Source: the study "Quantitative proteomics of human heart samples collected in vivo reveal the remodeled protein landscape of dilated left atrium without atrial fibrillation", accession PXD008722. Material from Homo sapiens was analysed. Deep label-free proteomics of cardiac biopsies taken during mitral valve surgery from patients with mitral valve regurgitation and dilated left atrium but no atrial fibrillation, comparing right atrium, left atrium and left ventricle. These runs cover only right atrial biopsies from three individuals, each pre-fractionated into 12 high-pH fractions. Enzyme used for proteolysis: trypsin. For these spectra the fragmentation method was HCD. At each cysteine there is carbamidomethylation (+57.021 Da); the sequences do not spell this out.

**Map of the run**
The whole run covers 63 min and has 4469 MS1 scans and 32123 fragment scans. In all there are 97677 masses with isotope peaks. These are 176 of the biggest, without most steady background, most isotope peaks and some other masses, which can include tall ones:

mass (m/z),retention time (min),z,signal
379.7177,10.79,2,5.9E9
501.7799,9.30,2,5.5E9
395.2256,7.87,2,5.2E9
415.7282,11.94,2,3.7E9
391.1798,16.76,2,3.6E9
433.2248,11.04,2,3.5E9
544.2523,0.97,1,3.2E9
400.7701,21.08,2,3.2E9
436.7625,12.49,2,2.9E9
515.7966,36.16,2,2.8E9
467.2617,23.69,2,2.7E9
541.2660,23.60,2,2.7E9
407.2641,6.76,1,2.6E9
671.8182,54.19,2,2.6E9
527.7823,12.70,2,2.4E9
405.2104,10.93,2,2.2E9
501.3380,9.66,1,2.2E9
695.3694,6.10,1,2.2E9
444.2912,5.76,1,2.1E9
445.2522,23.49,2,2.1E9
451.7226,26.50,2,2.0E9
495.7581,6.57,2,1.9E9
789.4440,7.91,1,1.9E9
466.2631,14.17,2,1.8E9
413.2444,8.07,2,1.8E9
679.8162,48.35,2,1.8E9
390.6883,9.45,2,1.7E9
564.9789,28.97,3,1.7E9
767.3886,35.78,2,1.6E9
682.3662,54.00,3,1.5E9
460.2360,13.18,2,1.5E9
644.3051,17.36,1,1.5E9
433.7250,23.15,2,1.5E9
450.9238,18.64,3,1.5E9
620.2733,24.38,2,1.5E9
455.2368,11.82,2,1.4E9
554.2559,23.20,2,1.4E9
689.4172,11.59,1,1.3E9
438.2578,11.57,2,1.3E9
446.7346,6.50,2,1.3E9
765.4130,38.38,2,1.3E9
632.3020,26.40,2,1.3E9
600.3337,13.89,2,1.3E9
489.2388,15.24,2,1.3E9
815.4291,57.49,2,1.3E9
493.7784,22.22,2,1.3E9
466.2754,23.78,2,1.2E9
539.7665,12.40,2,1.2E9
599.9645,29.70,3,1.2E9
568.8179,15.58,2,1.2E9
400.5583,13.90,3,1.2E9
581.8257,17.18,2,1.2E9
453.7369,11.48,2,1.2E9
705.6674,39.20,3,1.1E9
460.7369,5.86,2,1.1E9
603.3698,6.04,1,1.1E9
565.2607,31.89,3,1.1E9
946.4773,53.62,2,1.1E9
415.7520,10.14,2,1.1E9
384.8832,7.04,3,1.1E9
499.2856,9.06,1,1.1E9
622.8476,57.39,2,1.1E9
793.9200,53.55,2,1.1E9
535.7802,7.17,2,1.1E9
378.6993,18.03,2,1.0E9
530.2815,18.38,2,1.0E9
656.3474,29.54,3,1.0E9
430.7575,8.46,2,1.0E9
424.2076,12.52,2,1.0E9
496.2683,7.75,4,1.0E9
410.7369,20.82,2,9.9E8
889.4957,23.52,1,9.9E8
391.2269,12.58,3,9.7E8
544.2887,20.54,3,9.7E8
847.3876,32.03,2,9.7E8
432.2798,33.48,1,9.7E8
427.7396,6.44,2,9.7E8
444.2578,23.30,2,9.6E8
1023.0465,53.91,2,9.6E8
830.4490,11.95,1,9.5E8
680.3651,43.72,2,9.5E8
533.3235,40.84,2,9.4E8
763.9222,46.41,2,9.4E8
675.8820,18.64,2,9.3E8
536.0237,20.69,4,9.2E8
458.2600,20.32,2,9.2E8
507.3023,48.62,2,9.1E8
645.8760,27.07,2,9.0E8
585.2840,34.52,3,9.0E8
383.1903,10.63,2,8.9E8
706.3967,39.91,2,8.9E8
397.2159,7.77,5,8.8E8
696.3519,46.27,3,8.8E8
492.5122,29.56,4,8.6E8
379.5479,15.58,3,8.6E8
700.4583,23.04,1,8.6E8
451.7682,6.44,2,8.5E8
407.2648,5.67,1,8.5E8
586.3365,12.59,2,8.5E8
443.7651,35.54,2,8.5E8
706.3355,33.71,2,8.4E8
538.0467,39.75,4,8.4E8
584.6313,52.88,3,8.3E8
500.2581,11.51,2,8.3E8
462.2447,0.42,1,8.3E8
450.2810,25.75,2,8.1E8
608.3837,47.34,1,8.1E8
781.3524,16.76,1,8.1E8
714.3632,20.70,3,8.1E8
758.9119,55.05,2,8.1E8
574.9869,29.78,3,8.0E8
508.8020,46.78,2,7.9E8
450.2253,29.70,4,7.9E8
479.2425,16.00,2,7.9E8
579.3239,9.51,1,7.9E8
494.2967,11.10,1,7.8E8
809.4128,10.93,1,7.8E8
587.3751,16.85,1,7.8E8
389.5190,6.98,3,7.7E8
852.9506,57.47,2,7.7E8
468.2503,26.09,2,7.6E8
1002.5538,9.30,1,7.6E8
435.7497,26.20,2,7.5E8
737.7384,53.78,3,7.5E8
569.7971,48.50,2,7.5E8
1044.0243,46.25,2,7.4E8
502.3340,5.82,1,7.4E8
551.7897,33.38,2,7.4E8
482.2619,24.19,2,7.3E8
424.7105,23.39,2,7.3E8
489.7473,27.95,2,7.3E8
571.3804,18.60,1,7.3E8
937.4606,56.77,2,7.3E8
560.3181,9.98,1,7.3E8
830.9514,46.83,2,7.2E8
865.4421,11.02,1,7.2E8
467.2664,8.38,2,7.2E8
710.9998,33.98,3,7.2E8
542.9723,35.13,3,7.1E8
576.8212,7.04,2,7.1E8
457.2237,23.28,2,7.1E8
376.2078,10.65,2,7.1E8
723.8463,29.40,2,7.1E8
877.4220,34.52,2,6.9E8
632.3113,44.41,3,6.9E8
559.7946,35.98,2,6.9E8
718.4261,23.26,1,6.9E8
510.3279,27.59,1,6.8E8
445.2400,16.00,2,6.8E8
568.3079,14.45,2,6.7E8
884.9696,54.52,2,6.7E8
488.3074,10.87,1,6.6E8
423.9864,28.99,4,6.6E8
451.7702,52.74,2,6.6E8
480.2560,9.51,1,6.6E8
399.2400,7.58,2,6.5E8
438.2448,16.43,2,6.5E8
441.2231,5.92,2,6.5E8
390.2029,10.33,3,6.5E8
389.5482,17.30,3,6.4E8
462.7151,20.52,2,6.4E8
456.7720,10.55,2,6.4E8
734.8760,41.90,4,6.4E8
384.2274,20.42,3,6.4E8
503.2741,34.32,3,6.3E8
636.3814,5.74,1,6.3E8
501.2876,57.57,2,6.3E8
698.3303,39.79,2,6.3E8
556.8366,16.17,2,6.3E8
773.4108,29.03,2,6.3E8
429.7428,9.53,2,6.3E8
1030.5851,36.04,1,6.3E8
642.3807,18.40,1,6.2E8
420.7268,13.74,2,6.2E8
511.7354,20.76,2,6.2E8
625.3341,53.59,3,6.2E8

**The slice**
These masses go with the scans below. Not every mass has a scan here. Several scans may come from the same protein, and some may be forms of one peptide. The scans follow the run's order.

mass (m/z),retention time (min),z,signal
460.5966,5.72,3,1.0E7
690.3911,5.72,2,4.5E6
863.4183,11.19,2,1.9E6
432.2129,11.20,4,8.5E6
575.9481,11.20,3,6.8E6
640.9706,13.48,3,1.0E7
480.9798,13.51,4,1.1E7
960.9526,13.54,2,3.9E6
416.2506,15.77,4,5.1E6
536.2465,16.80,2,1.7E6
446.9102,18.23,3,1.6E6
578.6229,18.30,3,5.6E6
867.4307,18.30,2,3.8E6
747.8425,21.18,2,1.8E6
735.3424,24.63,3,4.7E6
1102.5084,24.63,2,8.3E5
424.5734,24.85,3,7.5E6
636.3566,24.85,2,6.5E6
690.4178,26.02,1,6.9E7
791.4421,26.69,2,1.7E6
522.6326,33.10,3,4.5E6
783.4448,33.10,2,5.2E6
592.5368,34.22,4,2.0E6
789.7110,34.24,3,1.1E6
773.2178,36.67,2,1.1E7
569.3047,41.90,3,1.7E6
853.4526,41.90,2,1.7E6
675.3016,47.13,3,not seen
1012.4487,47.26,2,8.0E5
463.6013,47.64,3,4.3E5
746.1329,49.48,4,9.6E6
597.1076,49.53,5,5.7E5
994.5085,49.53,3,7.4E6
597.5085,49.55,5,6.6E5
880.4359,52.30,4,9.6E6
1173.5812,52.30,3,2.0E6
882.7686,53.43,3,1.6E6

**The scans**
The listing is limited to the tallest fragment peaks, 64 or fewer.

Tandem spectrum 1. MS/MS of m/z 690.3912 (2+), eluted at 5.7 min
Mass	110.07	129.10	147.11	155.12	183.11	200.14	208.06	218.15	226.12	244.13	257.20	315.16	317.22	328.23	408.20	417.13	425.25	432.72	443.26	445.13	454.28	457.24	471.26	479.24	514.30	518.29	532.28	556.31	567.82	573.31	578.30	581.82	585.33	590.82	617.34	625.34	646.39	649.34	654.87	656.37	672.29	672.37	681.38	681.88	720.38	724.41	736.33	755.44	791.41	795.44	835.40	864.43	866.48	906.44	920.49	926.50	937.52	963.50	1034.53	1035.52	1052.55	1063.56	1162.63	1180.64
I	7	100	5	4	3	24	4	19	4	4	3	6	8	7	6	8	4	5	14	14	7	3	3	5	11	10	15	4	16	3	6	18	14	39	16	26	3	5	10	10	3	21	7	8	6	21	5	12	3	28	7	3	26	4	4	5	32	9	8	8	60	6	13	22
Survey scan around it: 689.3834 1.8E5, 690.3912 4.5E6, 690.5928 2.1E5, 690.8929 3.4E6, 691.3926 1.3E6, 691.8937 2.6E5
Top candidate: AKKDAAAVGNHVAK 99%
Protein: NEDD8-activating enzyme E1 regulatory subunit (NAE1, Q13564)
Assigned peaks: 129.10 = y1-H2O; 1052.55 = y11; 590.82 = y12^2; 937.52 = y10; 795.44 = y8; 625.34 = y6; 866.48 = y9; 200.14 = b2; 1180.64 = y12; 724.41 = y7; 218.15 = y2; 581.82 = b12^2; 617.34 = b13^2; 532.28 = b11^2; 443.26 = b4; 585.33 = b6; 1162.63 = b12; 755.44 = b8; 514.30 = b5; 654.87 = y13^2; 656.37 = b7; 1035.52 = y11-NH3; 681.88 = precursor-NH3^2; 317.22 = y3; 1034.53 = y11-H2O; 454.28 = y4; 681.38 = precursor-H2O^2; 328.23 = b3; 110.07 = immonium H; 408.20 = int VGNH; 1063.56 = b11; 315.16 = int KDA; 926.50 = b10; 147.11 = y1; 244.13 = int KD; 425.25 = b4-H2O; 920.49 = y10-NH3; 257.20 = int KK; 573.31 = b12-NH3^2; 183.11 = b2-NH3

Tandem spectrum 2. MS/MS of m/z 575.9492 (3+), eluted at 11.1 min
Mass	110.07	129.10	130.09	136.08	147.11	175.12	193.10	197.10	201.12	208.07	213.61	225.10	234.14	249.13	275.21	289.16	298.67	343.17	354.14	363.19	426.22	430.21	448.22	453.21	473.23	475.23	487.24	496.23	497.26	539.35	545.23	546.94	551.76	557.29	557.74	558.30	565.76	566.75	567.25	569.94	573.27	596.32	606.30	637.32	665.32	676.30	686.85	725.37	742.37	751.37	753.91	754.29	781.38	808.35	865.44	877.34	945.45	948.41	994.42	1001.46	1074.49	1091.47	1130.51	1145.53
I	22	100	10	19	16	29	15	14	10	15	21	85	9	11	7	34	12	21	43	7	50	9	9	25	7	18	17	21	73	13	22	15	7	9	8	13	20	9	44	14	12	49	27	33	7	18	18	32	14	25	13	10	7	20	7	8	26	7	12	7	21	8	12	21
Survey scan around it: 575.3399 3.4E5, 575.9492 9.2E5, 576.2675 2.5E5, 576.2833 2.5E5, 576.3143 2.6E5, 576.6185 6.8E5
Top candidate: SHEVKAEGYEVAHGGR 99%
Protein: Serine/threonine-protein phosphatase 5 (PPP5C, P53041)
Assigned peaks: 225.10 = b2; 497.26 = y5; 426.22 = y4; 596.32 = y6; 354.14 = b3; 289.16 = y3; 637.32 = y12^2; 725.37 = y7; 175.12 = y1; 945.45 = y9; 453.21 = b4; 751.37 = y14^2; 110.07 = immonium H; 1145.53 = y11; 213.61 = y4^2; 1074.49 = y10; 565.76 = b10^2; 136.08 = immonium Y; 686.85 = y13^2; 546.94 = y15^3; 197.10 = a2; 742.37 = y14-H2O^2; 569.94 = precursor-H2O^3; 1130.51 = b10; 573.27 = y11^2; 298.67 = y6^2; 249.13 = y5^2; 781.38 = b7; 1001.46 = b9; 363.19 = y7^2; 473.23 = y9^2

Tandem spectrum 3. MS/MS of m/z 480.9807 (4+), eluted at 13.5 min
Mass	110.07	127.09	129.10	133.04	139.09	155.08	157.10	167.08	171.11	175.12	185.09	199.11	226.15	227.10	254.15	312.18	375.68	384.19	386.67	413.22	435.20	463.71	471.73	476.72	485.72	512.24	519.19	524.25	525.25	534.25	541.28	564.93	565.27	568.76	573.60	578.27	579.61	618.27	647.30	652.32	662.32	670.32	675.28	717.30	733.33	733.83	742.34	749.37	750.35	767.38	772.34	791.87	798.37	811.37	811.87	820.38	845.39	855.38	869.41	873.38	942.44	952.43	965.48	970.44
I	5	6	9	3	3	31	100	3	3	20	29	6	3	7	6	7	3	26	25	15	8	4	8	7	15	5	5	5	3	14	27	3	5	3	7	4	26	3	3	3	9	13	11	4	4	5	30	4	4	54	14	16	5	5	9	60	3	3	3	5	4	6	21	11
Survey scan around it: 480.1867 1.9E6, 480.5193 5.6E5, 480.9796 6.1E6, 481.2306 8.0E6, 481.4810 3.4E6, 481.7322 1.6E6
Top candidate: SPPGVCSRDPTPEQTHR 99%
Protein: Alpha-2-antiplasmin (SERPINF2, P08697)
Assigned peaks: 157.10 = a2; 820.38 = y14^2; 767.38 = y6; 155.08 = int PG; 742.34 = y12^2; 185.09 = b2; 541.28 = y4; 384.19 = y6^2; 579.61 = y15^3; 965.48 = y8; 175.12 = y1; 791.87 = y13^2; 413.22 = y3; 670.32 = y5; 811.87 = y14-NH3^2; 662.32 = y11^2; 312.18 = y2; 476.72 = precursor-NH3^4; 227.10 = int PE; 254.15 = a3; 199.11 = int PT; 127.09 = int PG-CO; 811.37 = y14-H2O^2; 110.07 = immonium H; 733.83 = y12-H2O^2 iso1; 524.25 = y4-NH3; 519.19 = int CSRD; 750.35 = y6-NH3; 749.37 = y6-H2O; 733.33 = y12-H2O^2; 375.68 = y6-NH3^2; 171.11 = int PT-CO; 167.08 = b2-H2O; 568.76 = b11-H2O^2; 133.04 = immonium C(cam); 652.32 = y5-H2O

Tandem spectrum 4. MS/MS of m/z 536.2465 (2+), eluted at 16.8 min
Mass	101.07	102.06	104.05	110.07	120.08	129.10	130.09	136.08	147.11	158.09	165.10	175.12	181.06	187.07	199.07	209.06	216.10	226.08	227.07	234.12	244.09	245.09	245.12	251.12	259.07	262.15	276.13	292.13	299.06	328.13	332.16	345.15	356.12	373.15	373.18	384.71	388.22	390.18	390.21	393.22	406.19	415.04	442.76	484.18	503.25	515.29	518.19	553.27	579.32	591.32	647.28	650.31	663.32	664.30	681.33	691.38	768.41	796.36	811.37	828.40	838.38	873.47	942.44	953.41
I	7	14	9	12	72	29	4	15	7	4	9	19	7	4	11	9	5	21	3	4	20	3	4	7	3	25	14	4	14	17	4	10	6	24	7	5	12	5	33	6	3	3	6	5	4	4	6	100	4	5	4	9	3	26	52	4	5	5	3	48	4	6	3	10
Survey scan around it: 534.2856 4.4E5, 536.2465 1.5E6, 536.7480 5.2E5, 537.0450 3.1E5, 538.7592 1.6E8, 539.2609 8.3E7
Top candidate: ENFQYQSR 99%
Protein: Myozenin-2 (MYOZ2, Q9NPC6)
Assigned peaks: 553.27 = y4; 120.08 = immonium F; 681.33 = y5; 828.40 = y6; 390.21 = y3; 664.30 = y5-NH3; 262.15 = y2; 373.15 = b3-H2O; 226.08 = b2-H2O; 244.09 = b2; 175.12 = y1; 136.08 = immonium Y; 102.06 = a1; 276.13 = int FQ; 101.07 = immonium Q; 373.18 = y3-NH3; 390.18 = int NFQ; 216.10 = a2; 332.16 = y5-H2O^2; 158.09 = y1-NH3; 292.13 = int QY; 245.12 = y2-NH3; 811.37 = y6-NH3; 406.19 = y6-NH3^2; 227.07 = b2-NH3; 663.32 = y5-H2O; 942.44 = y7

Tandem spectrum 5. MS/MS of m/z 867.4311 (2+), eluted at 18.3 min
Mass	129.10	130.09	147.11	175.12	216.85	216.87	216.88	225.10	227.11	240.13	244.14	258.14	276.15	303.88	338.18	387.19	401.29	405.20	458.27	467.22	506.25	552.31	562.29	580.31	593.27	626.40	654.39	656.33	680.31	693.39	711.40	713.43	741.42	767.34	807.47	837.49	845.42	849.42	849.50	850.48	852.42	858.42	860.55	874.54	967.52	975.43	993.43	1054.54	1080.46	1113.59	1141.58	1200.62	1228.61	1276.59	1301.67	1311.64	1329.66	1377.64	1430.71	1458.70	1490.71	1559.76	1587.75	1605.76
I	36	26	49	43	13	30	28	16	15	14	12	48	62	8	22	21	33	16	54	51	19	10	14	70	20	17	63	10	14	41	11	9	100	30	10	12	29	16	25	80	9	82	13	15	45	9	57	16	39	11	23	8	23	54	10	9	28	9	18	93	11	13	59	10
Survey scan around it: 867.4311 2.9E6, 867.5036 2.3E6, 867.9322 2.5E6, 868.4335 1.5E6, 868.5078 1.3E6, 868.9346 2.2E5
Top candidate: SRLTPVSPESSSTEEK 99%
Protein: Sequestosome-1 (SQSTM1, Q13501)
Assigned peaks: 741.42 = b7; 1458.70 = b14; 858.42 = precursor-H2O^2; 654.39 = b6; 276.15 = y2; 1587.75 = b15; 993.43 = y9; 1276.59 = y12; 458.27 = b4; 147.11 = y1; 258.14 = y2-H2O; 967.52 = b9; 1080.46 = y10; 129.10 = y1-H2O; 767.34 = y7; 1329.66 = b13; 130.09 = y1-NH3; 1141.58 = b11; 1228.61 = b12; 387.19 = y3-H2O; 593.27 = y5; 506.25 = y4; 1430.71 = a14; 626.40 = a6; 1054.54 = b10; 405.20 = y3; 227.11 = b2-NH3; 680.31 = y6; 562.29 = b11-H2O^2; 1559.76 = a15; 244.14 = b2; 1490.71 = y14; 656.33 = b13-H2O^2; 1301.67 = a13; 713.43 = a7; 1377.64 = y13; 975.43 = y9-H2O; 1200.62 = a12

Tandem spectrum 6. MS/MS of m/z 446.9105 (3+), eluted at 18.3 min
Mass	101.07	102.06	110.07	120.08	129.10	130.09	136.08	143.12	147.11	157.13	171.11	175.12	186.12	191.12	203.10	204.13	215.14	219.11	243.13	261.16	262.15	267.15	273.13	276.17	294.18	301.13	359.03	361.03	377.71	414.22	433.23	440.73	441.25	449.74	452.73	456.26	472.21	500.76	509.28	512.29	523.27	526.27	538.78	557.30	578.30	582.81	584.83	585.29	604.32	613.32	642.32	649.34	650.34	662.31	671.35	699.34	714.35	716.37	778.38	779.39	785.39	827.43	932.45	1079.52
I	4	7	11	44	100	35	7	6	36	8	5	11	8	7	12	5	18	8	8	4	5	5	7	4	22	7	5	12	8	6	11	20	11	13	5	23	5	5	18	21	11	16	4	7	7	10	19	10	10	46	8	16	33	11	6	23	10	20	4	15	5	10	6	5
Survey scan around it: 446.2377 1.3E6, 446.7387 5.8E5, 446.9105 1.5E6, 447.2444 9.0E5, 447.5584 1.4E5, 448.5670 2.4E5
Top candidate: IARDEGGKAFFK 99%
Protein: ADP/ATP translocase 2 (SLC25A5, P05141)
Assigned peaks: 129.10 = y1-H2O; 613.32 = y11^2; 120.08 = immonium F; 147.11 = y1; 130.09 = y1-NH3; 699.34 = b7; 456.26 = b4; 294.18 = y2; 512.29 = y4; 440.73 = b9-H2O^2; 449.74 = b9^2; 523.27 = b10^2; 441.25 = y3; 433.23 = y8-H2O^2; 604.32 = y11-H2O^2; 827.43 = b8; 642.32 = b6; 219.11 = int AF; 186.12 = int GK; 157.13 = a2; 377.71 = y7^2; 102.06 = immonium E; 191.12 = int AF-CO; 671.35 = a7; 414.22 = b8^2; 472.21 = int ARDE; 276.17 = y2-H2O

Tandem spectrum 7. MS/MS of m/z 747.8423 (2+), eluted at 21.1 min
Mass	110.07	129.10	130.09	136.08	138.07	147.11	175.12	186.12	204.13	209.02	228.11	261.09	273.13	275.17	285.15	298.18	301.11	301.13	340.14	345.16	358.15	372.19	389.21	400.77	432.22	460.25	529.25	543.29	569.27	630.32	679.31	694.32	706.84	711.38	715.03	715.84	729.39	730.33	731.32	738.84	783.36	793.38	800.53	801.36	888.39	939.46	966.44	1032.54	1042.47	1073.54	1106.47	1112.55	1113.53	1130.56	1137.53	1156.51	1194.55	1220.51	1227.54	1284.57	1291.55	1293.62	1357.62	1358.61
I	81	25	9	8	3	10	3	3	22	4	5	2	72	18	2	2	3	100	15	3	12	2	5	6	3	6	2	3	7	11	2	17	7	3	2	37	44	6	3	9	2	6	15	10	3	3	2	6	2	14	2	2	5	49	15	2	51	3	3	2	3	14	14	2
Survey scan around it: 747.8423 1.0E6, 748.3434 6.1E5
Top candidate: HYWFTSWPDQK 80%
Protein: Tyrosine-protein phosphatase non-receptor type 5 (PTPN5, P54829), if the peptide is right
Assigned peaks: 301.13 = b2; 110.07 = immonium H; 273.13 = a2; 1194.55 = y9; 129.10 = y1-H2O; 275.17 = y2; 1357.62 = y10; 147.11 = y1; 738.84 = precursor-H2O^2; 130.09 = y1-NH3; 136.08 = immonium Y; 1220.51 = b9; 372.19 = y3-H2O; 679.31 = y10^2

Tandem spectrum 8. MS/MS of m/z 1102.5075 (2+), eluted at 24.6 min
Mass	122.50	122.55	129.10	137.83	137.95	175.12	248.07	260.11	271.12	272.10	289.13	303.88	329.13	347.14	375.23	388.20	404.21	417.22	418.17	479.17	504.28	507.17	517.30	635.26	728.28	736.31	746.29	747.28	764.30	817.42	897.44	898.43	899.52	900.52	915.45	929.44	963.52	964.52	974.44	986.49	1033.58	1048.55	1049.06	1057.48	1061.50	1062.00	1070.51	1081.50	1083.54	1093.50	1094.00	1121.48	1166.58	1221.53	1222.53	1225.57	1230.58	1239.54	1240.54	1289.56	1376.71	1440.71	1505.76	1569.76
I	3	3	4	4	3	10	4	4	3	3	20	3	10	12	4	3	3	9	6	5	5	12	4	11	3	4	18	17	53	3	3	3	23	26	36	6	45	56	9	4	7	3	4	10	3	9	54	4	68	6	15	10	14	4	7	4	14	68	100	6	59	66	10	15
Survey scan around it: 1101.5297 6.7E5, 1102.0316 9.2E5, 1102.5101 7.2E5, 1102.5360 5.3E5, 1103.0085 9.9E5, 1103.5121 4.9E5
Top candidate: CSVCKEPIM[Oxidation]PAPGQEETVR 99%
Protein: Lipoma-preferred partner (LPP, Q93052)
Assigned peaks: 1083.54 = y10; 1440.71 = y13; 1376.71 = y13-CH4SO; 1070.51 = precursor-CH4SO^2; 764.30 = b6; 915.45 = y8; 289.13 = int CK; 746.29 = b6-H2O; 747.28 = b6-NH3; 1569.76 = y14; 1094.00 = precursor-NH3^2; 1166.58 = y11-CH4SO; 1230.58 = y11; 507.17 = b4; 347.14 = b3; 635.26 = b5; 329.13 = b3-H2O; 1505.76 = y14-CH4SO; 1057.48 = b9-CH4SO; 175.12 = y1; 1121.48 = b9; 974.44 = b8; 1289.56 = b11; 1093.50 = precursor-H2O^2; 418.17 = int CKE; 929.44 = y16^2; 504.28 = y4; 479.17 = a4; 248.07 = b2; 986.49 = y9; 1225.57 = b11-CH4SO; 260.11 = int VC; 736.31 = a6; 375.23 = y3; 897.44 = y8-H2O; 388.20 = int VCK

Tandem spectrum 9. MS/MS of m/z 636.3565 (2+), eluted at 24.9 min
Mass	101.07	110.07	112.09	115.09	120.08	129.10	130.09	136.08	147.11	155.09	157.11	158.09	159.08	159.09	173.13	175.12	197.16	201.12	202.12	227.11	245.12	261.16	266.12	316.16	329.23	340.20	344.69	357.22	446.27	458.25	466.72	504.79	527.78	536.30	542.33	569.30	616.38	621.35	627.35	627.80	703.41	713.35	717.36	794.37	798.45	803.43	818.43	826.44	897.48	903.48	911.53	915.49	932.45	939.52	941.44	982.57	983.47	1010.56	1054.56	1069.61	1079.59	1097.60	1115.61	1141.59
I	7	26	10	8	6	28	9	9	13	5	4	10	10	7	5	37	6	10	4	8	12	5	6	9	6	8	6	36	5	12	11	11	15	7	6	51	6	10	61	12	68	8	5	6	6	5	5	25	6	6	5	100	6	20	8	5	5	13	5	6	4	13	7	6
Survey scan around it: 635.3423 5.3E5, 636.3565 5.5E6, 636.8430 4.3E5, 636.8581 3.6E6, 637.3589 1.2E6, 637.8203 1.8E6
Top candidate: LSRPDSGILASR 99%
Protein: Popeye domain-containing protein 2 (POPDC2, Q9HBU9)
Assigned peaks: 915.49 = y9; 703.41 = y7; 627.35 = precursor-H2O^2; 569.30 = b5; 175.12 = y1; 357.22 = b3; 826.44 = b8; 939.52 = b9; 527.78 = y10-NH3^2; 1097.60 = b11; 1010.56 = b10; 245.12 = y2-NH3; 458.25 = y9^2; 112.09 = immonium R-NH3; 201.12 = b2; 158.09 = y1-NH3; 316.16 = y3-NH3; 340.20 = b3-NH3; 713.35 = b7; 536.30 = y10^2; 1141.59 = y11-NH3; 542.33 = y5-NH3; 616.38 = y6; 897.48 = y9-H2O; 329.23 = a3; 798.45 = a8; 982.57 = a10; 173.13 = a2; 446.27 = y4; 818.43 = y8; 1054.56 = y10-NH3; 911.53 = a9; 1079.59 = b11-H2O; 157.11 = y1-H2O

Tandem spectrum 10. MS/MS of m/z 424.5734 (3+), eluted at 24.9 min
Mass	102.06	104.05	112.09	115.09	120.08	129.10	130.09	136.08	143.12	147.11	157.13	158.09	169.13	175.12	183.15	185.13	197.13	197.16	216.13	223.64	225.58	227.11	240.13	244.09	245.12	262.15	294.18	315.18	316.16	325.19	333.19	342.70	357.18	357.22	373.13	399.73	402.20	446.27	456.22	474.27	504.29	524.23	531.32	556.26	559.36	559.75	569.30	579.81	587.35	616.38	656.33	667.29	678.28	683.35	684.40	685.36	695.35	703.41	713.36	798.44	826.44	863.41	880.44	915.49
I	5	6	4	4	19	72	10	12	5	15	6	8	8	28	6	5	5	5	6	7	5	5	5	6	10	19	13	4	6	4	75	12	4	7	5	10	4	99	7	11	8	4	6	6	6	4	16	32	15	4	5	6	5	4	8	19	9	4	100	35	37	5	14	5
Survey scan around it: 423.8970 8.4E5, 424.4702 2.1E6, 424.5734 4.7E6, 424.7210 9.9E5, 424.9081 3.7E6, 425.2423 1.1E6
The same neutral mass as scan 9, at another charge and at about the same time. Recurring here: scan 9's b5, b7, b8, y1, y4, y6, y7 and y9.
Top candidate: LSRPDSGILASR 99%
Protein: Popeye domain-containing protein 2 (POPDC2, Q9HBU9)
Assigned peaks: 713.36 = b7; 446.27 = y4; 333.19 = y3; 826.44 = b8; 798.44 = a8; 579.81 = y11^2; 175.12 = y1; 262.15 = y2; 685.36 = a7; 569.30 = b5; 245.12 = y2-NH3; 695.35 = b7-H2O; 158.09 = y1-NH3; 456.22 = int SRPD; 223.64 = y4^2; 357.22 = b3; 559.36 = y5; 316.16 = y3-NH3; 157.13 = int LA-CO; 656.33 = b6; 185.13 = int LA; 915.49 = y9; 315.18 = y3-H2O; 112.09 = immonium R-NH3; 616.38 = y6; 703.41 = y7; 357.18 = b7^2

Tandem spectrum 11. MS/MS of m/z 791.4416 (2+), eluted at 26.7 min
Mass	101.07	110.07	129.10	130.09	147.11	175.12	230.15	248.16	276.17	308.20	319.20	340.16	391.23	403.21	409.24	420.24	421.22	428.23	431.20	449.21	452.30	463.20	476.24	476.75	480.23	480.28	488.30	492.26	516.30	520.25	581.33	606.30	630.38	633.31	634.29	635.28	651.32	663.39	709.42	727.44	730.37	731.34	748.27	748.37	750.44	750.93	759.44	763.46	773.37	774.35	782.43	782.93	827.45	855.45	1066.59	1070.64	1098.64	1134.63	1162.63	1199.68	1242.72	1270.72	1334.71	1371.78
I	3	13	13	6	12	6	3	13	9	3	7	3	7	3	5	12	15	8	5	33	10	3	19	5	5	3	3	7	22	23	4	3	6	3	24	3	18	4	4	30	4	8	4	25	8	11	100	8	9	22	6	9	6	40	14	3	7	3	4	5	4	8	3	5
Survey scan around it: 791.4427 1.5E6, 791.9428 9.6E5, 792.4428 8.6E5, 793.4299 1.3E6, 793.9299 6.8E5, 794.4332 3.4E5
Top candidate: RM[Oxidation]VIPNQPPLTATK 99%
Protein: Lipoma-preferred partner (LPP, Q93052)
Assigned peaks: 759.44 = precursor-CH4SO^2; 855.45 = b7; 727.44 = y7; 516.30 = b4; 1066.59 = y10; 248.16 = y2; 129.10 = y1-H2O; 420.24 = y4; 147.11 = y1; 452.30 = b4-CH4SO; 782.93 = precursor-NH3^2; 1270.72 = b12-CH4SO; 428.23 = b7^2; 1098.64 = b10-CH4SO; 319.20 = y3; 130.09 = y1-NH3; 630.38 = y6; 827.45 = a7; 782.43 = precursor-H2O^2; 476.75 = b8^2; 409.24 = int PPLT; 1199.68 = b11-CH4SO; 1162.63 = b10; 709.42 = y7-H2O; 581.33 = y11-H2O^2; 663.39 = b6-CH4SO; 308.20 = int PPL; 230.15 = y2-H2O; 480.28 = int PPLTA; 403.21 = b3; 340.16 = int PNQ; 488.30 = a4; 1334.71 = b12; 101.07 = immonium Q

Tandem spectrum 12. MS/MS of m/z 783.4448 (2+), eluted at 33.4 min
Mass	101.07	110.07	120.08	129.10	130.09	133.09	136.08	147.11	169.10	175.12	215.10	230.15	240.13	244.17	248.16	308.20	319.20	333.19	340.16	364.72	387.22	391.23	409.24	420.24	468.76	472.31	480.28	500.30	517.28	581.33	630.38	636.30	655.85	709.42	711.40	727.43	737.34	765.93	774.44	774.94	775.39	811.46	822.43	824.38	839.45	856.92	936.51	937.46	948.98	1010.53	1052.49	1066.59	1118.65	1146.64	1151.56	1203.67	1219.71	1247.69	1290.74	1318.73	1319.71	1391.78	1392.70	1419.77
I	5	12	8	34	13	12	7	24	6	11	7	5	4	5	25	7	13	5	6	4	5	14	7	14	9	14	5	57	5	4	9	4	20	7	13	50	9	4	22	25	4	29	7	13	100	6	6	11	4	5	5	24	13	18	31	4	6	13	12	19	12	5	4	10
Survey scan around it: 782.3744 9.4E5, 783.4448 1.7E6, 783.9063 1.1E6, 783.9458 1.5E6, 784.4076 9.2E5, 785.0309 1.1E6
Relative to scan 11, this peptide measures about 15.99 Da lighter. Shared peaks include that scan's y1, y2, y3, y4, y6, y7 and y10. Moved by the same mass, divided by the ion's charge: that scan's b3 to 387.22, b4 to 500.30, b7 to 839.45, b8^2 to 468.76, b10 to 1146.64.
Top candidate: RMVIPNQPPLTATK 99%
Protein: Lipoma-preferred partner (LPP, Q93052)
Assigned peaks: 839.45 = b7; 500.30 = b4; 727.43 = y7; 129.10 = y1-H2O; 811.46 = a7; 774.94 = precursor-H2O^2 iso1; 248.16 = y2; 147.11 = y1; 1066.59 = y10; 774.44 = precursor-H2O^2; 1318.73 = b12; 1146.64 = b10; 420.24 = y4; 472.31 = a4; 319.20 = y3; 130.09 = y1-NH3; 1247.69 = b11; 711.40 = b6; 1118.65 = a10; 1290.74 = a12; 1419.77 = b13; 630.38 = y6; 468.76 = b8^2; 709.42 = y7-H2O; 308.20 = int PPL; 409.24 = int PPLT; 822.43 = b7-NH3; 340.16 = int PNQ; 936.51 = b8; 387.22 = b3; 230.15 = y2-H2O; 517.28 = b9^2; 480.28 = int PPLTA; 1391.78 = a13; 101.07 = immonium Q; 581.33 = y11-H2O^2

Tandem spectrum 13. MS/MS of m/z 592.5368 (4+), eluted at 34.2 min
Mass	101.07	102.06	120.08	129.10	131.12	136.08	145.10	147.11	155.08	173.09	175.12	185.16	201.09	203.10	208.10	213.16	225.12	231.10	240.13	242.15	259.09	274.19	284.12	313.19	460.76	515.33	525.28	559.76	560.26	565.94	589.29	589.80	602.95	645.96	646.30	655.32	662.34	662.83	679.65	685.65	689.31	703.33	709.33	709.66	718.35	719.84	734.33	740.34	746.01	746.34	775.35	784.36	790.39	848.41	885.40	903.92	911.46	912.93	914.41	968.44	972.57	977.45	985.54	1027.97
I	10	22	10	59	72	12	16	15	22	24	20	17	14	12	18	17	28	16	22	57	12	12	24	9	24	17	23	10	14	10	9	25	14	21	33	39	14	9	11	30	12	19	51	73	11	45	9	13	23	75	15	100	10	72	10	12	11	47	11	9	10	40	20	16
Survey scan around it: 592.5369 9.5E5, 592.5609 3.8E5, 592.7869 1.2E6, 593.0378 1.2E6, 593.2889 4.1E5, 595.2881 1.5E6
Top candidate: LQATEEKEEMEELQAYNRR 99%
Protein: Adenylate cyclase type 5 (ADCY5, O95622)
Assigned peaks: 784.36 = y12^2; 709.66 = y17^3 iso1; 848.41 = y13^2; 242.15 = b2; 709.33 = y17^3; 912.93 = y14^2; 719.84 = y11^2; 977.45 = y15^2; 655.32 = y10^2; 685.65 = y16^3; 225.12 = b2-NH3; 589.80 = y9^2; 460.76 = y7^2; 173.09 = int AT; 525.28 = y8^2; 102.06 = immonium E; 155.08 = int AT-H2O; 175.12 = y1; 1027.97 = y16^2; 231.10 = int TE; 145.10 = int AT-CO; 775.35 = y12-H2O^2; 662.34 = y5-NH3; 203.10 = int TE-CO; 259.09 = int EE; 903.92 = y14-H2O^2; 136.08 = immonium Y; 565.94 = y13^3; 790.39 = y6-NH3; 101.07 = immonium Q; 313.19 = b3; 968.44 = y15-H2O^2

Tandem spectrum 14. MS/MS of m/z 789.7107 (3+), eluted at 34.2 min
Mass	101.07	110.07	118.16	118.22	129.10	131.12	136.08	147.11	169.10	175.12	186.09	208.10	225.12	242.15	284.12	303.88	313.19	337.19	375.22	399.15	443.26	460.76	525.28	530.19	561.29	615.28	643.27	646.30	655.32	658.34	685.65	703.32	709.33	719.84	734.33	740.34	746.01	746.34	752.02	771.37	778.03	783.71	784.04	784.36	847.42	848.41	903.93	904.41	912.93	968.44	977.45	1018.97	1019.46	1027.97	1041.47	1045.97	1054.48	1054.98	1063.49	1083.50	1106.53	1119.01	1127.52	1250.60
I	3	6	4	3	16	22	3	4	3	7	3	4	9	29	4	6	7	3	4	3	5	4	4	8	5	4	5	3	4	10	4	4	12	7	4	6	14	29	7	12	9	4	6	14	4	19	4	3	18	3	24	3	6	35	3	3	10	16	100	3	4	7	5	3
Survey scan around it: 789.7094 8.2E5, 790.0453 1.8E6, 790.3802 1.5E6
Same neutral mass as scan 13, in a different charge state and at about the same time. The peaks in common include scan 13's y11^2, y12^2, y13^2, y14^2, y15^2, y16^2, y16^3 and y17^3.
Top candidate: LQATEEKEEMEELQAYNRR 99%
Protein: Adenylate cyclase type 5 (ADCY5, O95622)
Assigned peaks: 1063.49 = y17^2; 1027.97 = y16^2; 242.15 = b2; 977.45 = y15^2; 848.41 = y13^2; 912.93 = y14^2; 1054.98 = y17-NH3^2; 784.36 = y12^2; 709.33 = y17^3; 1054.48 = y17-H2O^2; 225.12 = b2-NH3; 719.84 = y11^2; 175.12 = y1; 752.02 = y18^3; 313.19 = b3; 1119.01 = y18-NH3^2; 1019.46 = y16-NH3^2; 784.04 = precursor-NH3^3; 1127.52 = y18^2; 685.65 = y16^3; 525.28 = y8^2; 460.76 = y7^2; 655.32 = y10^2; 903.93 = y14-H2O^2; 783.71 = precursor-H2O^3; 968.44 = y15-H2O^2; 136.08 = immonium Y; 904.41 = y14-NH3^2; 1041.47 = b9-NH3; 1018.97 = b17^2; 101.07 = immonium Q

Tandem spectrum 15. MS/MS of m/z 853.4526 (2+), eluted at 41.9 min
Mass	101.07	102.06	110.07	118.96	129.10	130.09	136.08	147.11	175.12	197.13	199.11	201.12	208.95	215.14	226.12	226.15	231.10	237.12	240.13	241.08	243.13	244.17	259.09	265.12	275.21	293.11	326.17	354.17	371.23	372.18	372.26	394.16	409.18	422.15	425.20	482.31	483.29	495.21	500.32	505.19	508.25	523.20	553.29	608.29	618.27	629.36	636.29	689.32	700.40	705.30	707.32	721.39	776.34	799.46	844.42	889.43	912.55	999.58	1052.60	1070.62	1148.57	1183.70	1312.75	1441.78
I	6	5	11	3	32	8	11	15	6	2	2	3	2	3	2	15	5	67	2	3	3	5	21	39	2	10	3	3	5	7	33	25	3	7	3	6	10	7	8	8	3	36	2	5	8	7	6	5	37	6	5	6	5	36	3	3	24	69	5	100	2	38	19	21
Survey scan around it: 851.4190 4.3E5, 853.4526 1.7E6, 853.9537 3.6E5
Top candidate: TYEEIASLVAEQPKK 99%
Protein: Sorting nexin-9 (SNX9, Q9Y5X1)
Assigned peaks: 1070.62 = y10; 999.58 = y9; 237.12 = a2; 265.12 = b2; 1183.70 = y11; 700.40 = y6; 799.46 = y7; 523.20 = b4; 372.26 = y3; 129.10 = y1-H2O; 394.16 = b3; 912.55 = y8; 259.09 = int EE; 1441.78 = y13; 1312.75 = y12; 226.15 = int PK; 147.11 = y1; 136.08 = immonium Y; 293.11 = int YE; 483.29 = y4-NH3; 500.32 = y4; 130.09 = y1-NH3; 505.19 = b4-H2O; 618.27 = b5-H2O; 629.36 = y5; 422.15 = int YEE; 372.18 = int EEI; 495.21 = a4; 636.29 = b5; 721.39 = y13^2; 482.31 = y4-H2O; 101.07 = immonium Q; 102.06 = immonium E; 707.32 = b6; 608.29 = a5; 371.23 = int ASLV; 231.10 = int EE-CO; 1052.60 = y10-H2O; 776.34 = b7-H2O; 689.32 = b6-H2O; 201.12 = int SL; 215.14 = int EI-CO; 889.43 = b8-H2O; 354.17 = int EEI-H2O; 241.08 = int EE-H2O; 243.13 = int EI; 226.12 = int QP; 275.21 = y2

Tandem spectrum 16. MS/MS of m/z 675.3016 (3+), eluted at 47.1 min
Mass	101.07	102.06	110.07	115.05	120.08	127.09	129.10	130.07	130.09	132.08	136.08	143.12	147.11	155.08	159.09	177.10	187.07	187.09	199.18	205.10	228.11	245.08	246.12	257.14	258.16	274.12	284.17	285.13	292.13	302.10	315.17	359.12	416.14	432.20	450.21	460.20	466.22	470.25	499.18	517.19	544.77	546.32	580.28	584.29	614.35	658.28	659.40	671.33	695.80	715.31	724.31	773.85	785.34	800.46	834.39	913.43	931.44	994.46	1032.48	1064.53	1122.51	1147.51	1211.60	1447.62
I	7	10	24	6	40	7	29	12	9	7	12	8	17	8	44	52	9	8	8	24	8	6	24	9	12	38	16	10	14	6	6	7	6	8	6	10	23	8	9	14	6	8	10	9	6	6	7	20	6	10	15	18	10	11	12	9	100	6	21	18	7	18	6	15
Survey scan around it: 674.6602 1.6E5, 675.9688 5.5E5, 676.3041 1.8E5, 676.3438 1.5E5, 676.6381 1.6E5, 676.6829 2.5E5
Top candidate: GFSWVGGGEDTPYSNWHK 99%
Protein: Complement component C1q receptor (CD93, Q9NPY3)
Assigned peaks: 931.44 = y7; 177.10 = a2; 159.09 = immonium W; 120.08 = immonium F; 274.12 = b3-H2O; 129.10 = y1-H2O; 110.07 = immonium H; 205.10 = b2; 466.22 = y7^2; 1032.48 = y8; 671.33 = y5; 1147.51 = y9; 773.85 = y14^2; 147.11 = y1; 284.17 = y2; 1447.62 = y13; 724.31 = y13^2; 292.13 = b3; 136.08 = immonium Y; 834.39 = y6; 460.20 = b4-H2O; 785.34 = int PYSNWH; 715.31 = y13-H2O^2; 102.06 = immonium E; 187.07 = int GE; 584.29 = y4; 913.43 = y7-H2O; 130.09 = y1-NH3; 187.09 = b2-H2O; 470.25 = y3; 359.12 = int GGED; 302.10 = int GED; 695.80 = y12^2; 658.28 = y11-H2O^2; 245.08 = int ED; 115.05 = int GG

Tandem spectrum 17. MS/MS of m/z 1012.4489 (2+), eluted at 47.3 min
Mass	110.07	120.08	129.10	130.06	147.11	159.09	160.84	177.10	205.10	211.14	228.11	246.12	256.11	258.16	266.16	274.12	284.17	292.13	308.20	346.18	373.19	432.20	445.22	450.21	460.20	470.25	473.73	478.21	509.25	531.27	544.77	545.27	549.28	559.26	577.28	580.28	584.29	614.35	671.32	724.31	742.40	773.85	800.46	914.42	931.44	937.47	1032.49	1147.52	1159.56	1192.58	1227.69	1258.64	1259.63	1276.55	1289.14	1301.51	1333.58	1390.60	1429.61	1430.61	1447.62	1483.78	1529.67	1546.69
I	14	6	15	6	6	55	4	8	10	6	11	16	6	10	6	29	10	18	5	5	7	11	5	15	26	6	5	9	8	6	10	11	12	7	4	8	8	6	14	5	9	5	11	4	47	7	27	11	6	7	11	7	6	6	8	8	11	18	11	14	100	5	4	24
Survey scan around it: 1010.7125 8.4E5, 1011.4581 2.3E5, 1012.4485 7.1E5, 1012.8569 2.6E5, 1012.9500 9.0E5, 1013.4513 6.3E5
Same neutral mass as scan 16, in a different charge state and at about the same time. Recurring here: that scan's y4, y5, y7, y8, y9, y13, y13^2 and y14^2.
Top candidate: GFSWVGGGEDTPYSNWHK 99%
Protein: Complement component C1q receptor (CD93, Q9NPY3)
Assigned peaks: 1447.62 = y13; 159.09 = immonium W; 931.44 = y7; 274.12 = b3-H2O; 1032.49 = y8; 460.20 = b4-H2O; 1546.69 = y14; 1390.60 = y12; 292.13 = b3; 450.21 = a4; 129.10 = y1-H2O; 671.32 = y5; 1430.61 = y13-NH3; 110.07 = immonium H; 549.28 = a5; 1429.61 = y13-H2O; 1147.52 = y9; 1333.58 = y11; 205.10 = b2; 284.17 = y2; 478.21 = b4; 177.10 = a2; 584.29 = y4; 373.19 = int SWV; 559.26 = b5-H2O; 470.25 = y3; 147.11 = y1; 266.16 = y2-H2O; 120.08 = immonium F; 1276.55 = y10; 773.85 = y14^2; 724.31 = y13^2; 914.42 = y7-NH3; 1529.67 = y14-NH3; 577.28 = b5

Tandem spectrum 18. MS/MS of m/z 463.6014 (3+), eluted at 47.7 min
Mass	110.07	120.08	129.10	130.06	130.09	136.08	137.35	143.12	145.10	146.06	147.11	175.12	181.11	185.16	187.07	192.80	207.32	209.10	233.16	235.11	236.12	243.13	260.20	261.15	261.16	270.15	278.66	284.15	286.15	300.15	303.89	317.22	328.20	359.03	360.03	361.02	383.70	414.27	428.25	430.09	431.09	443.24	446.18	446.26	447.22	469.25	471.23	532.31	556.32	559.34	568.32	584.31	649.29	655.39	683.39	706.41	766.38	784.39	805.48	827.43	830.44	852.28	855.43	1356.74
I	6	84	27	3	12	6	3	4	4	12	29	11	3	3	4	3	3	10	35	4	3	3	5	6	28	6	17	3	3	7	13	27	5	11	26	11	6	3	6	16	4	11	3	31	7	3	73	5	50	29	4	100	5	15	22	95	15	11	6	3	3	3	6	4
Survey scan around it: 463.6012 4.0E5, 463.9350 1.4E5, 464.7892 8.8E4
Top candidate: ERGQLVFLEGLK 99%
Protein: Elongator complex protein 6 (ELP6, Q0PNE2)
Assigned peaks: 584.31 = b5; 706.41 = y6; 120.08 = immonium F; 471.23 = b4; 556.32 = a5; 233.16 = int FL-CO; 446.26 = y4; 559.34 = y5; 147.11 = y1; 261.16 = int FL; 317.22 = y3; 129.10 = y1-H2O; 130.09 = y1-NH3; 443.24 = a4; 447.22 = int FLEG; 300.15 = int LEG; 428.25 = y4-H2O; 805.48 = y7; 260.20 = y2; 187.07 = int EG; 830.44 = b7; 236.12 = b4^2; 286.15 = b2; 243.13 = int LE; 284.15 = b5-NH3^2

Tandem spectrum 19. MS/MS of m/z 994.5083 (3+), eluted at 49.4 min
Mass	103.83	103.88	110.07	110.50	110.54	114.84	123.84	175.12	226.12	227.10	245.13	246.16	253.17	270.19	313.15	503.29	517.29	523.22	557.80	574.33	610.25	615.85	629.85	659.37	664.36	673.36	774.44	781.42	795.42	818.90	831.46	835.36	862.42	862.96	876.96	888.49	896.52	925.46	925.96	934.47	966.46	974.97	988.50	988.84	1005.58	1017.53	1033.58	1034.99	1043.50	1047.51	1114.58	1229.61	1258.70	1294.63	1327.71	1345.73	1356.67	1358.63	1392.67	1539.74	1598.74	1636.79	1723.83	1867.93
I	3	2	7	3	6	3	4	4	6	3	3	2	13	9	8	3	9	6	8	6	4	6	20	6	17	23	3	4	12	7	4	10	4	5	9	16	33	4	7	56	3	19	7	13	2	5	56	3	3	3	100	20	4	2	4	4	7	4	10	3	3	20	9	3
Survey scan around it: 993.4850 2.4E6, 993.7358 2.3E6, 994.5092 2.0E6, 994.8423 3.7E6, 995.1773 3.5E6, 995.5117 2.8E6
Top candidate: IRPLTSLDHPQSPFYDPEGGSITQVAR 99%
Protein: Spondin-1 (SPON1, Q9HCB6)
Assigned peaks: 1114.58 = y11; 1033.58 = b9; 934.47 = b16^2; 896.52 = b8; 673.36 = b12^2; 629.85 = b11^2; 1229.61 = y12; 1636.79 = y15; 974.97 = y18^2; 664.36 = b12-H2O^2; 888.49 = y9; 988.84 = precursor-NH3^3; 253.17 = b2-NH3; 795.42 = b14^2; 1392.67 = y13; 517.29 = b9^2; 1723.83 = y16; 270.19 = b2; 876.96 = b15^2; 313.15 = int PQS; 557.80 = y11^2; 1356.67 = y25^2; 818.90 = y15^2; 988.50 = precursor-H2O^3; 110.07 = immonium H; 925.96 = b16-NH3^2; 226.12 = int PQ; 523.22 = int PFYD; 574.33 = y5; 1017.53 = y10; 1345.73 = b12; 925.46 = b16-H2O^2; 1327.71 = b12-H2O; 862.42 = y16^2; 1258.70 = b11; 831.46 = y8; 175.12 = y1; 1047.51 = b18^2; 1043.50 = y19^2; 1539.74 = y14; 1034.99 = y19-NH3^2; 227.10 = int PE; 1867.93 = b16; 245.13 = int PF; 774.44 = y7; 966.46 = y18-NH3^2; 246.16 = y2; 1005.58 = a9

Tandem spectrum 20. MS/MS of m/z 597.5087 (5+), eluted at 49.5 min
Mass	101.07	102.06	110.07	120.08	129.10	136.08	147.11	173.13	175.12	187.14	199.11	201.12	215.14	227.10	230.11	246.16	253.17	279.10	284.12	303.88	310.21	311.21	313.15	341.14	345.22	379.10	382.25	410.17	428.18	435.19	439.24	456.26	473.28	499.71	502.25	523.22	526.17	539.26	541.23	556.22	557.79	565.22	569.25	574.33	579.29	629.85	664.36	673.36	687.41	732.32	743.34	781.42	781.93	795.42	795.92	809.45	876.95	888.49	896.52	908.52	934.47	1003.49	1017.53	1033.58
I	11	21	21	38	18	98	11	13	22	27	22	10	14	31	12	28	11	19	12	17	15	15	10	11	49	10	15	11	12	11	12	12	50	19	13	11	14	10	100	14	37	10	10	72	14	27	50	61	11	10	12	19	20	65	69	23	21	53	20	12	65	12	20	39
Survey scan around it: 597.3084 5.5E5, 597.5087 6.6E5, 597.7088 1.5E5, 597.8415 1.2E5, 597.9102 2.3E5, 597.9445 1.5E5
Top candidate: IRPLTSLDHPQSPFYDPEGGSITQVAR via the M+2 peak 99%
Protein: Spondin-1 (SPON1, Q9HCB6)
Assigned peaks: 136.08 = immonium Y; 574.33 = y5; 795.92 = b14^2 iso1; 795.42 = b14^2; 934.47 = b16^2; 673.36 = b12^2; 888.49 = y9; 664.36 = b12-H2O^2; 473.28 = y4; 345.22 = y3; 1033.58 = b9; 120.08 = immonium F; 557.79 = y11^2; 227.10 = int PE; 246.16 = y2; 629.85 = b11^2; 187.14 = int LT-CO; 199.11 = int PE-CO; 175.12 = y1; 110.07 = immonium H; 876.95 = b15^2; 102.06 = immonium E; 896.52 = b8; 1017.53 = y10; 279.10 = int YD; 215.14 = int LT; 173.13 = int SL-CO; 230.11 = int TQ; 284.12 = int PEG; 428.18 = int PEGGS; 456.26 = y4-NH3; 687.41 = y6; 341.14 = int PEGG; 253.17 = b2-NH3; 101.07 = immonium Q; 523.22 = int PFYD; 313.15 = int PQS; 201.12 = int SL

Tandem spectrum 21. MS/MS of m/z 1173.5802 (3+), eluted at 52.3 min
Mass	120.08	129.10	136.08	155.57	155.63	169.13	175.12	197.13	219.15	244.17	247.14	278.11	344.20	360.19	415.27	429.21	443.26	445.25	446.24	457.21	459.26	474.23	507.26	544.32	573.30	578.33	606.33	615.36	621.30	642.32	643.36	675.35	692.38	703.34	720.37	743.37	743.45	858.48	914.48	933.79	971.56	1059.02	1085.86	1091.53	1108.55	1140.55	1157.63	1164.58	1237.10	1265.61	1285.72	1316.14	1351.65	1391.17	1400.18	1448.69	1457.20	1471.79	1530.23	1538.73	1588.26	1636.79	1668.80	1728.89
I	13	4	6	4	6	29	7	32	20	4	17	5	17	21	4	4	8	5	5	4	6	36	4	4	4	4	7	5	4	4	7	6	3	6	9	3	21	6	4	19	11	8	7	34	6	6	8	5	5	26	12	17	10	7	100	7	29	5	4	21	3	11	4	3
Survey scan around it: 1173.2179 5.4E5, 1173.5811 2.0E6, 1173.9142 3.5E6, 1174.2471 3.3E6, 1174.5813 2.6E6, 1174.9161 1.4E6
Top candidate: VFPVYNPATGEQVCEVQEADKADIDKAVQAAR 99%
Protein: Retinal dehydrogenase 2 (ALDH1A2, O94788)
Assigned peaks: 1400.18 = y26^2; 474.23 = int PVYN; 1091.53 = y30^3; 197.13 = int PV; 169.13 = int PV-CO; 1457.20 = y27^2; 1265.61 = y23^2; 1538.73 = y28^2; 743.45 = y7; 360.19 = int PVY; 219.15 = a2; 344.20 = b3; 1316.14 = y24^2; 247.14 = b2; 120.08 = immonium F; 1285.72 = y12; 1636.79 = y30^2; 971.56 = y9; 1351.65 = y25^2; 720.37 = b6; 1059.02 = y19^2; 1157.63 = y11; 443.26 = b4; 643.36 = y12^2; 606.33 = b5; 1391.17 = y26-H2O^2; 1448.69 = y27-NH3^2; 175.12 = y1; 136.08 = immonium Y; 1108.55 = y20^2; 703.34 = b6-NH3; 858.48 = y8; 1140.55 = y31^3; 278.11 = int YN; 615.36 = y6; 445.25 = y4; 1471.79 = y14; 1237.10 = y22^2; 578.33 = a5; 507.26 = int FPVY; 544.32 = y5; 415.27 = a4; 1530.23 = y28-NH3^2; 914.48 = y17^2; 642.32 = int PVYNPA; 1588.26 = y29^2; 692.38 = a6; 1728.89 = y16

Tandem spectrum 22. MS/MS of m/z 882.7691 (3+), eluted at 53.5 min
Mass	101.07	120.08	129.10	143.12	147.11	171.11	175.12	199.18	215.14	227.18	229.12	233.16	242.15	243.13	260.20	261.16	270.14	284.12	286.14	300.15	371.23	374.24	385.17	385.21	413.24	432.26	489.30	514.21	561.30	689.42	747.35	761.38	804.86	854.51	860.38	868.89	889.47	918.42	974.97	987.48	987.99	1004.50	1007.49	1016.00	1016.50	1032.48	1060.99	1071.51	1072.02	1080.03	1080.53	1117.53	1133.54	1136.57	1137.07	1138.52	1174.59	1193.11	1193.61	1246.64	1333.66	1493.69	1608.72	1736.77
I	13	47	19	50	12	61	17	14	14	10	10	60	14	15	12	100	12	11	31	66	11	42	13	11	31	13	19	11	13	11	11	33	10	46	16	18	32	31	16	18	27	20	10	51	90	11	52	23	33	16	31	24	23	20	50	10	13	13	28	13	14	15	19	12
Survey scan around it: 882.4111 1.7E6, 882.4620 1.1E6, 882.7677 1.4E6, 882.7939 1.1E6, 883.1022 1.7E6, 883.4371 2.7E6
Top candidate: AVELLGDIVQN[Deamidated]CSLEDSQIEKER 99%
Protein: Cytochrome b-c1 complex subunit 1, mitochondrial (UQCRC1, P31930)
Assigned peaks: 300.15 = b3; 171.11 = b2; 1060.99 = y18^2; 143.12 = a2; 889.47 = y7; 413.24 = b4; 918.42 = y15^2; 286.14 = int LGD; 1117.53 = y19^2; 1133.54 = y9; 1004.50 = y8; 1608.72 = y13; 868.89 = y14^2; 175.12 = y1; 860.38 = y14-NH3^2; 974.97 = y16^2; 1493.69 = y12; 1333.66 = y11; 561.30 = y4; 1246.64 = y10; 432.26 = y3; 101.07 = immonium Q; 1736.77 = y14; 385.21 = int GDIV; 371.23 = int IEK; 747.35 = y12^2; 1032.48 = y17^2; 804.86 = y13^2

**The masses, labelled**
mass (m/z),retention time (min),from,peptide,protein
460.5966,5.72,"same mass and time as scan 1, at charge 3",AKKDAAAVGNHVAK,NAE1
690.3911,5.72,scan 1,AKKDAAAVGNHVAK,NAE1
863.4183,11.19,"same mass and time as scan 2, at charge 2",SHEVKAEGYEVAHGGR,PPP5C
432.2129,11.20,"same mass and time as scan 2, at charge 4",SHEVKAEGYEVAHGGR,PPP5C
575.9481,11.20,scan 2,SHEVKAEGYEVAHGGR,PPP5C
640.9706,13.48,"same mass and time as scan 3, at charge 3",SPPGVCSRDPTPEQTHR,SERPINF2
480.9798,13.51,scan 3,SPPGVCSRDPTPEQTHR,SERPINF2
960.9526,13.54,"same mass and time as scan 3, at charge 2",SPPGVCSRDPTPEQTHR,SERPINF2
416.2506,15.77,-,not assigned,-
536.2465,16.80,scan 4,ENFQYQSR,MYOZ2
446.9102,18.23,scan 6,IARDEGGKAFFK,SLC25A5
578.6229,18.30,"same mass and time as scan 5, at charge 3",SRLTPVSPESSSTEEK,SQSTM1
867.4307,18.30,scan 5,SRLTPVSPESSSTEEK,SQSTM1
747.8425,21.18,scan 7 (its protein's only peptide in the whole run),HYWFTSWPDQK (uncertain),"PTPN5, if the peptide is right (rests on one peptide)"
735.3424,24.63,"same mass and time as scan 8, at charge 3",CSVCKEPIM[Oxidation]PAPGQEETVR,LPP
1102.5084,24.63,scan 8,CSVCKEPIM[Oxidation]PAPGQEETVR,LPP
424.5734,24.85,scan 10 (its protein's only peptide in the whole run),LSRPDSGILASR,POPDC2 (rests on one peptide)
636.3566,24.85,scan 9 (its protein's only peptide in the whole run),LSRPDSGILASR,POPDC2 (rests on one peptide)
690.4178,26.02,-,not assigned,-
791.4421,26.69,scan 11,RM[Oxidation]VIPNQPPLTATK,LPP
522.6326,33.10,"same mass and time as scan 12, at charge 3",RMVIPNQPPLTATK,LPP
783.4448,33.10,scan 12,RMVIPNQPPLTATK,LPP
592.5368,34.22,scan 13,LQATEEKEEMEELQAYNRR,ADCY5
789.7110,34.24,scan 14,LQATEEKEEMEELQAYNRR,ADCY5
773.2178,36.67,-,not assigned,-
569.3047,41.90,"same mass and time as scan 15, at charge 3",TYEEIASLVAEQPKK,SNX9
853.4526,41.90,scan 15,TYEEIASLVAEQPKK,SNX9
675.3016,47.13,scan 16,GFSWVGGGEDTPYSNWHK,CD93
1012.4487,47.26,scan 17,GFSWVGGGEDTPYSNWHK,CD93
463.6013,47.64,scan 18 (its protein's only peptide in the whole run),ERGQLVFLEGLK,ELP6 (rests on one peptide)
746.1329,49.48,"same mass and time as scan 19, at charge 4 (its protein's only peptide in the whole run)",IRPLTSLDHPQSPFYDPEGGSITQVAR,SPON1 (rests on one peptide)
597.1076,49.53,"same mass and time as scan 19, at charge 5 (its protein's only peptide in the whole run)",IRPLTSLDHPQSPFYDPEGGSITQVAR,SPON1 (rests on one peptide)
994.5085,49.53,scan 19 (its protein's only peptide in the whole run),IRPLTSLDHPQSPFYDPEGGSITQVAR,SPON1 (rests on one peptide)
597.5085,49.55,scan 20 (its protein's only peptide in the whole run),IRPLTSLDHPQSPFYDPEGGSITQVAR via the M+2 peak,SPON1 (rests on one peptide)
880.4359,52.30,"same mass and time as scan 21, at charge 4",VFPVYNPATGEQVCEVQEADKADIDKAVQAAR,ALDH1A2
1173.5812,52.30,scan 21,VFPVYNPATGEQVCEVQEADKADIDKAVQAAR,ALDH1A2
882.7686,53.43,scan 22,AVELLGDIVQN[Deamidated]CSLEDSQIEKER,UQCRC1

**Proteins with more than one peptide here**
- Scans 8, 11 and 12: 2 peptides of Lipoma-preferred partner (LPP, Q93052). These scans cover residues 163-176 and 536-554 of its 612 residues.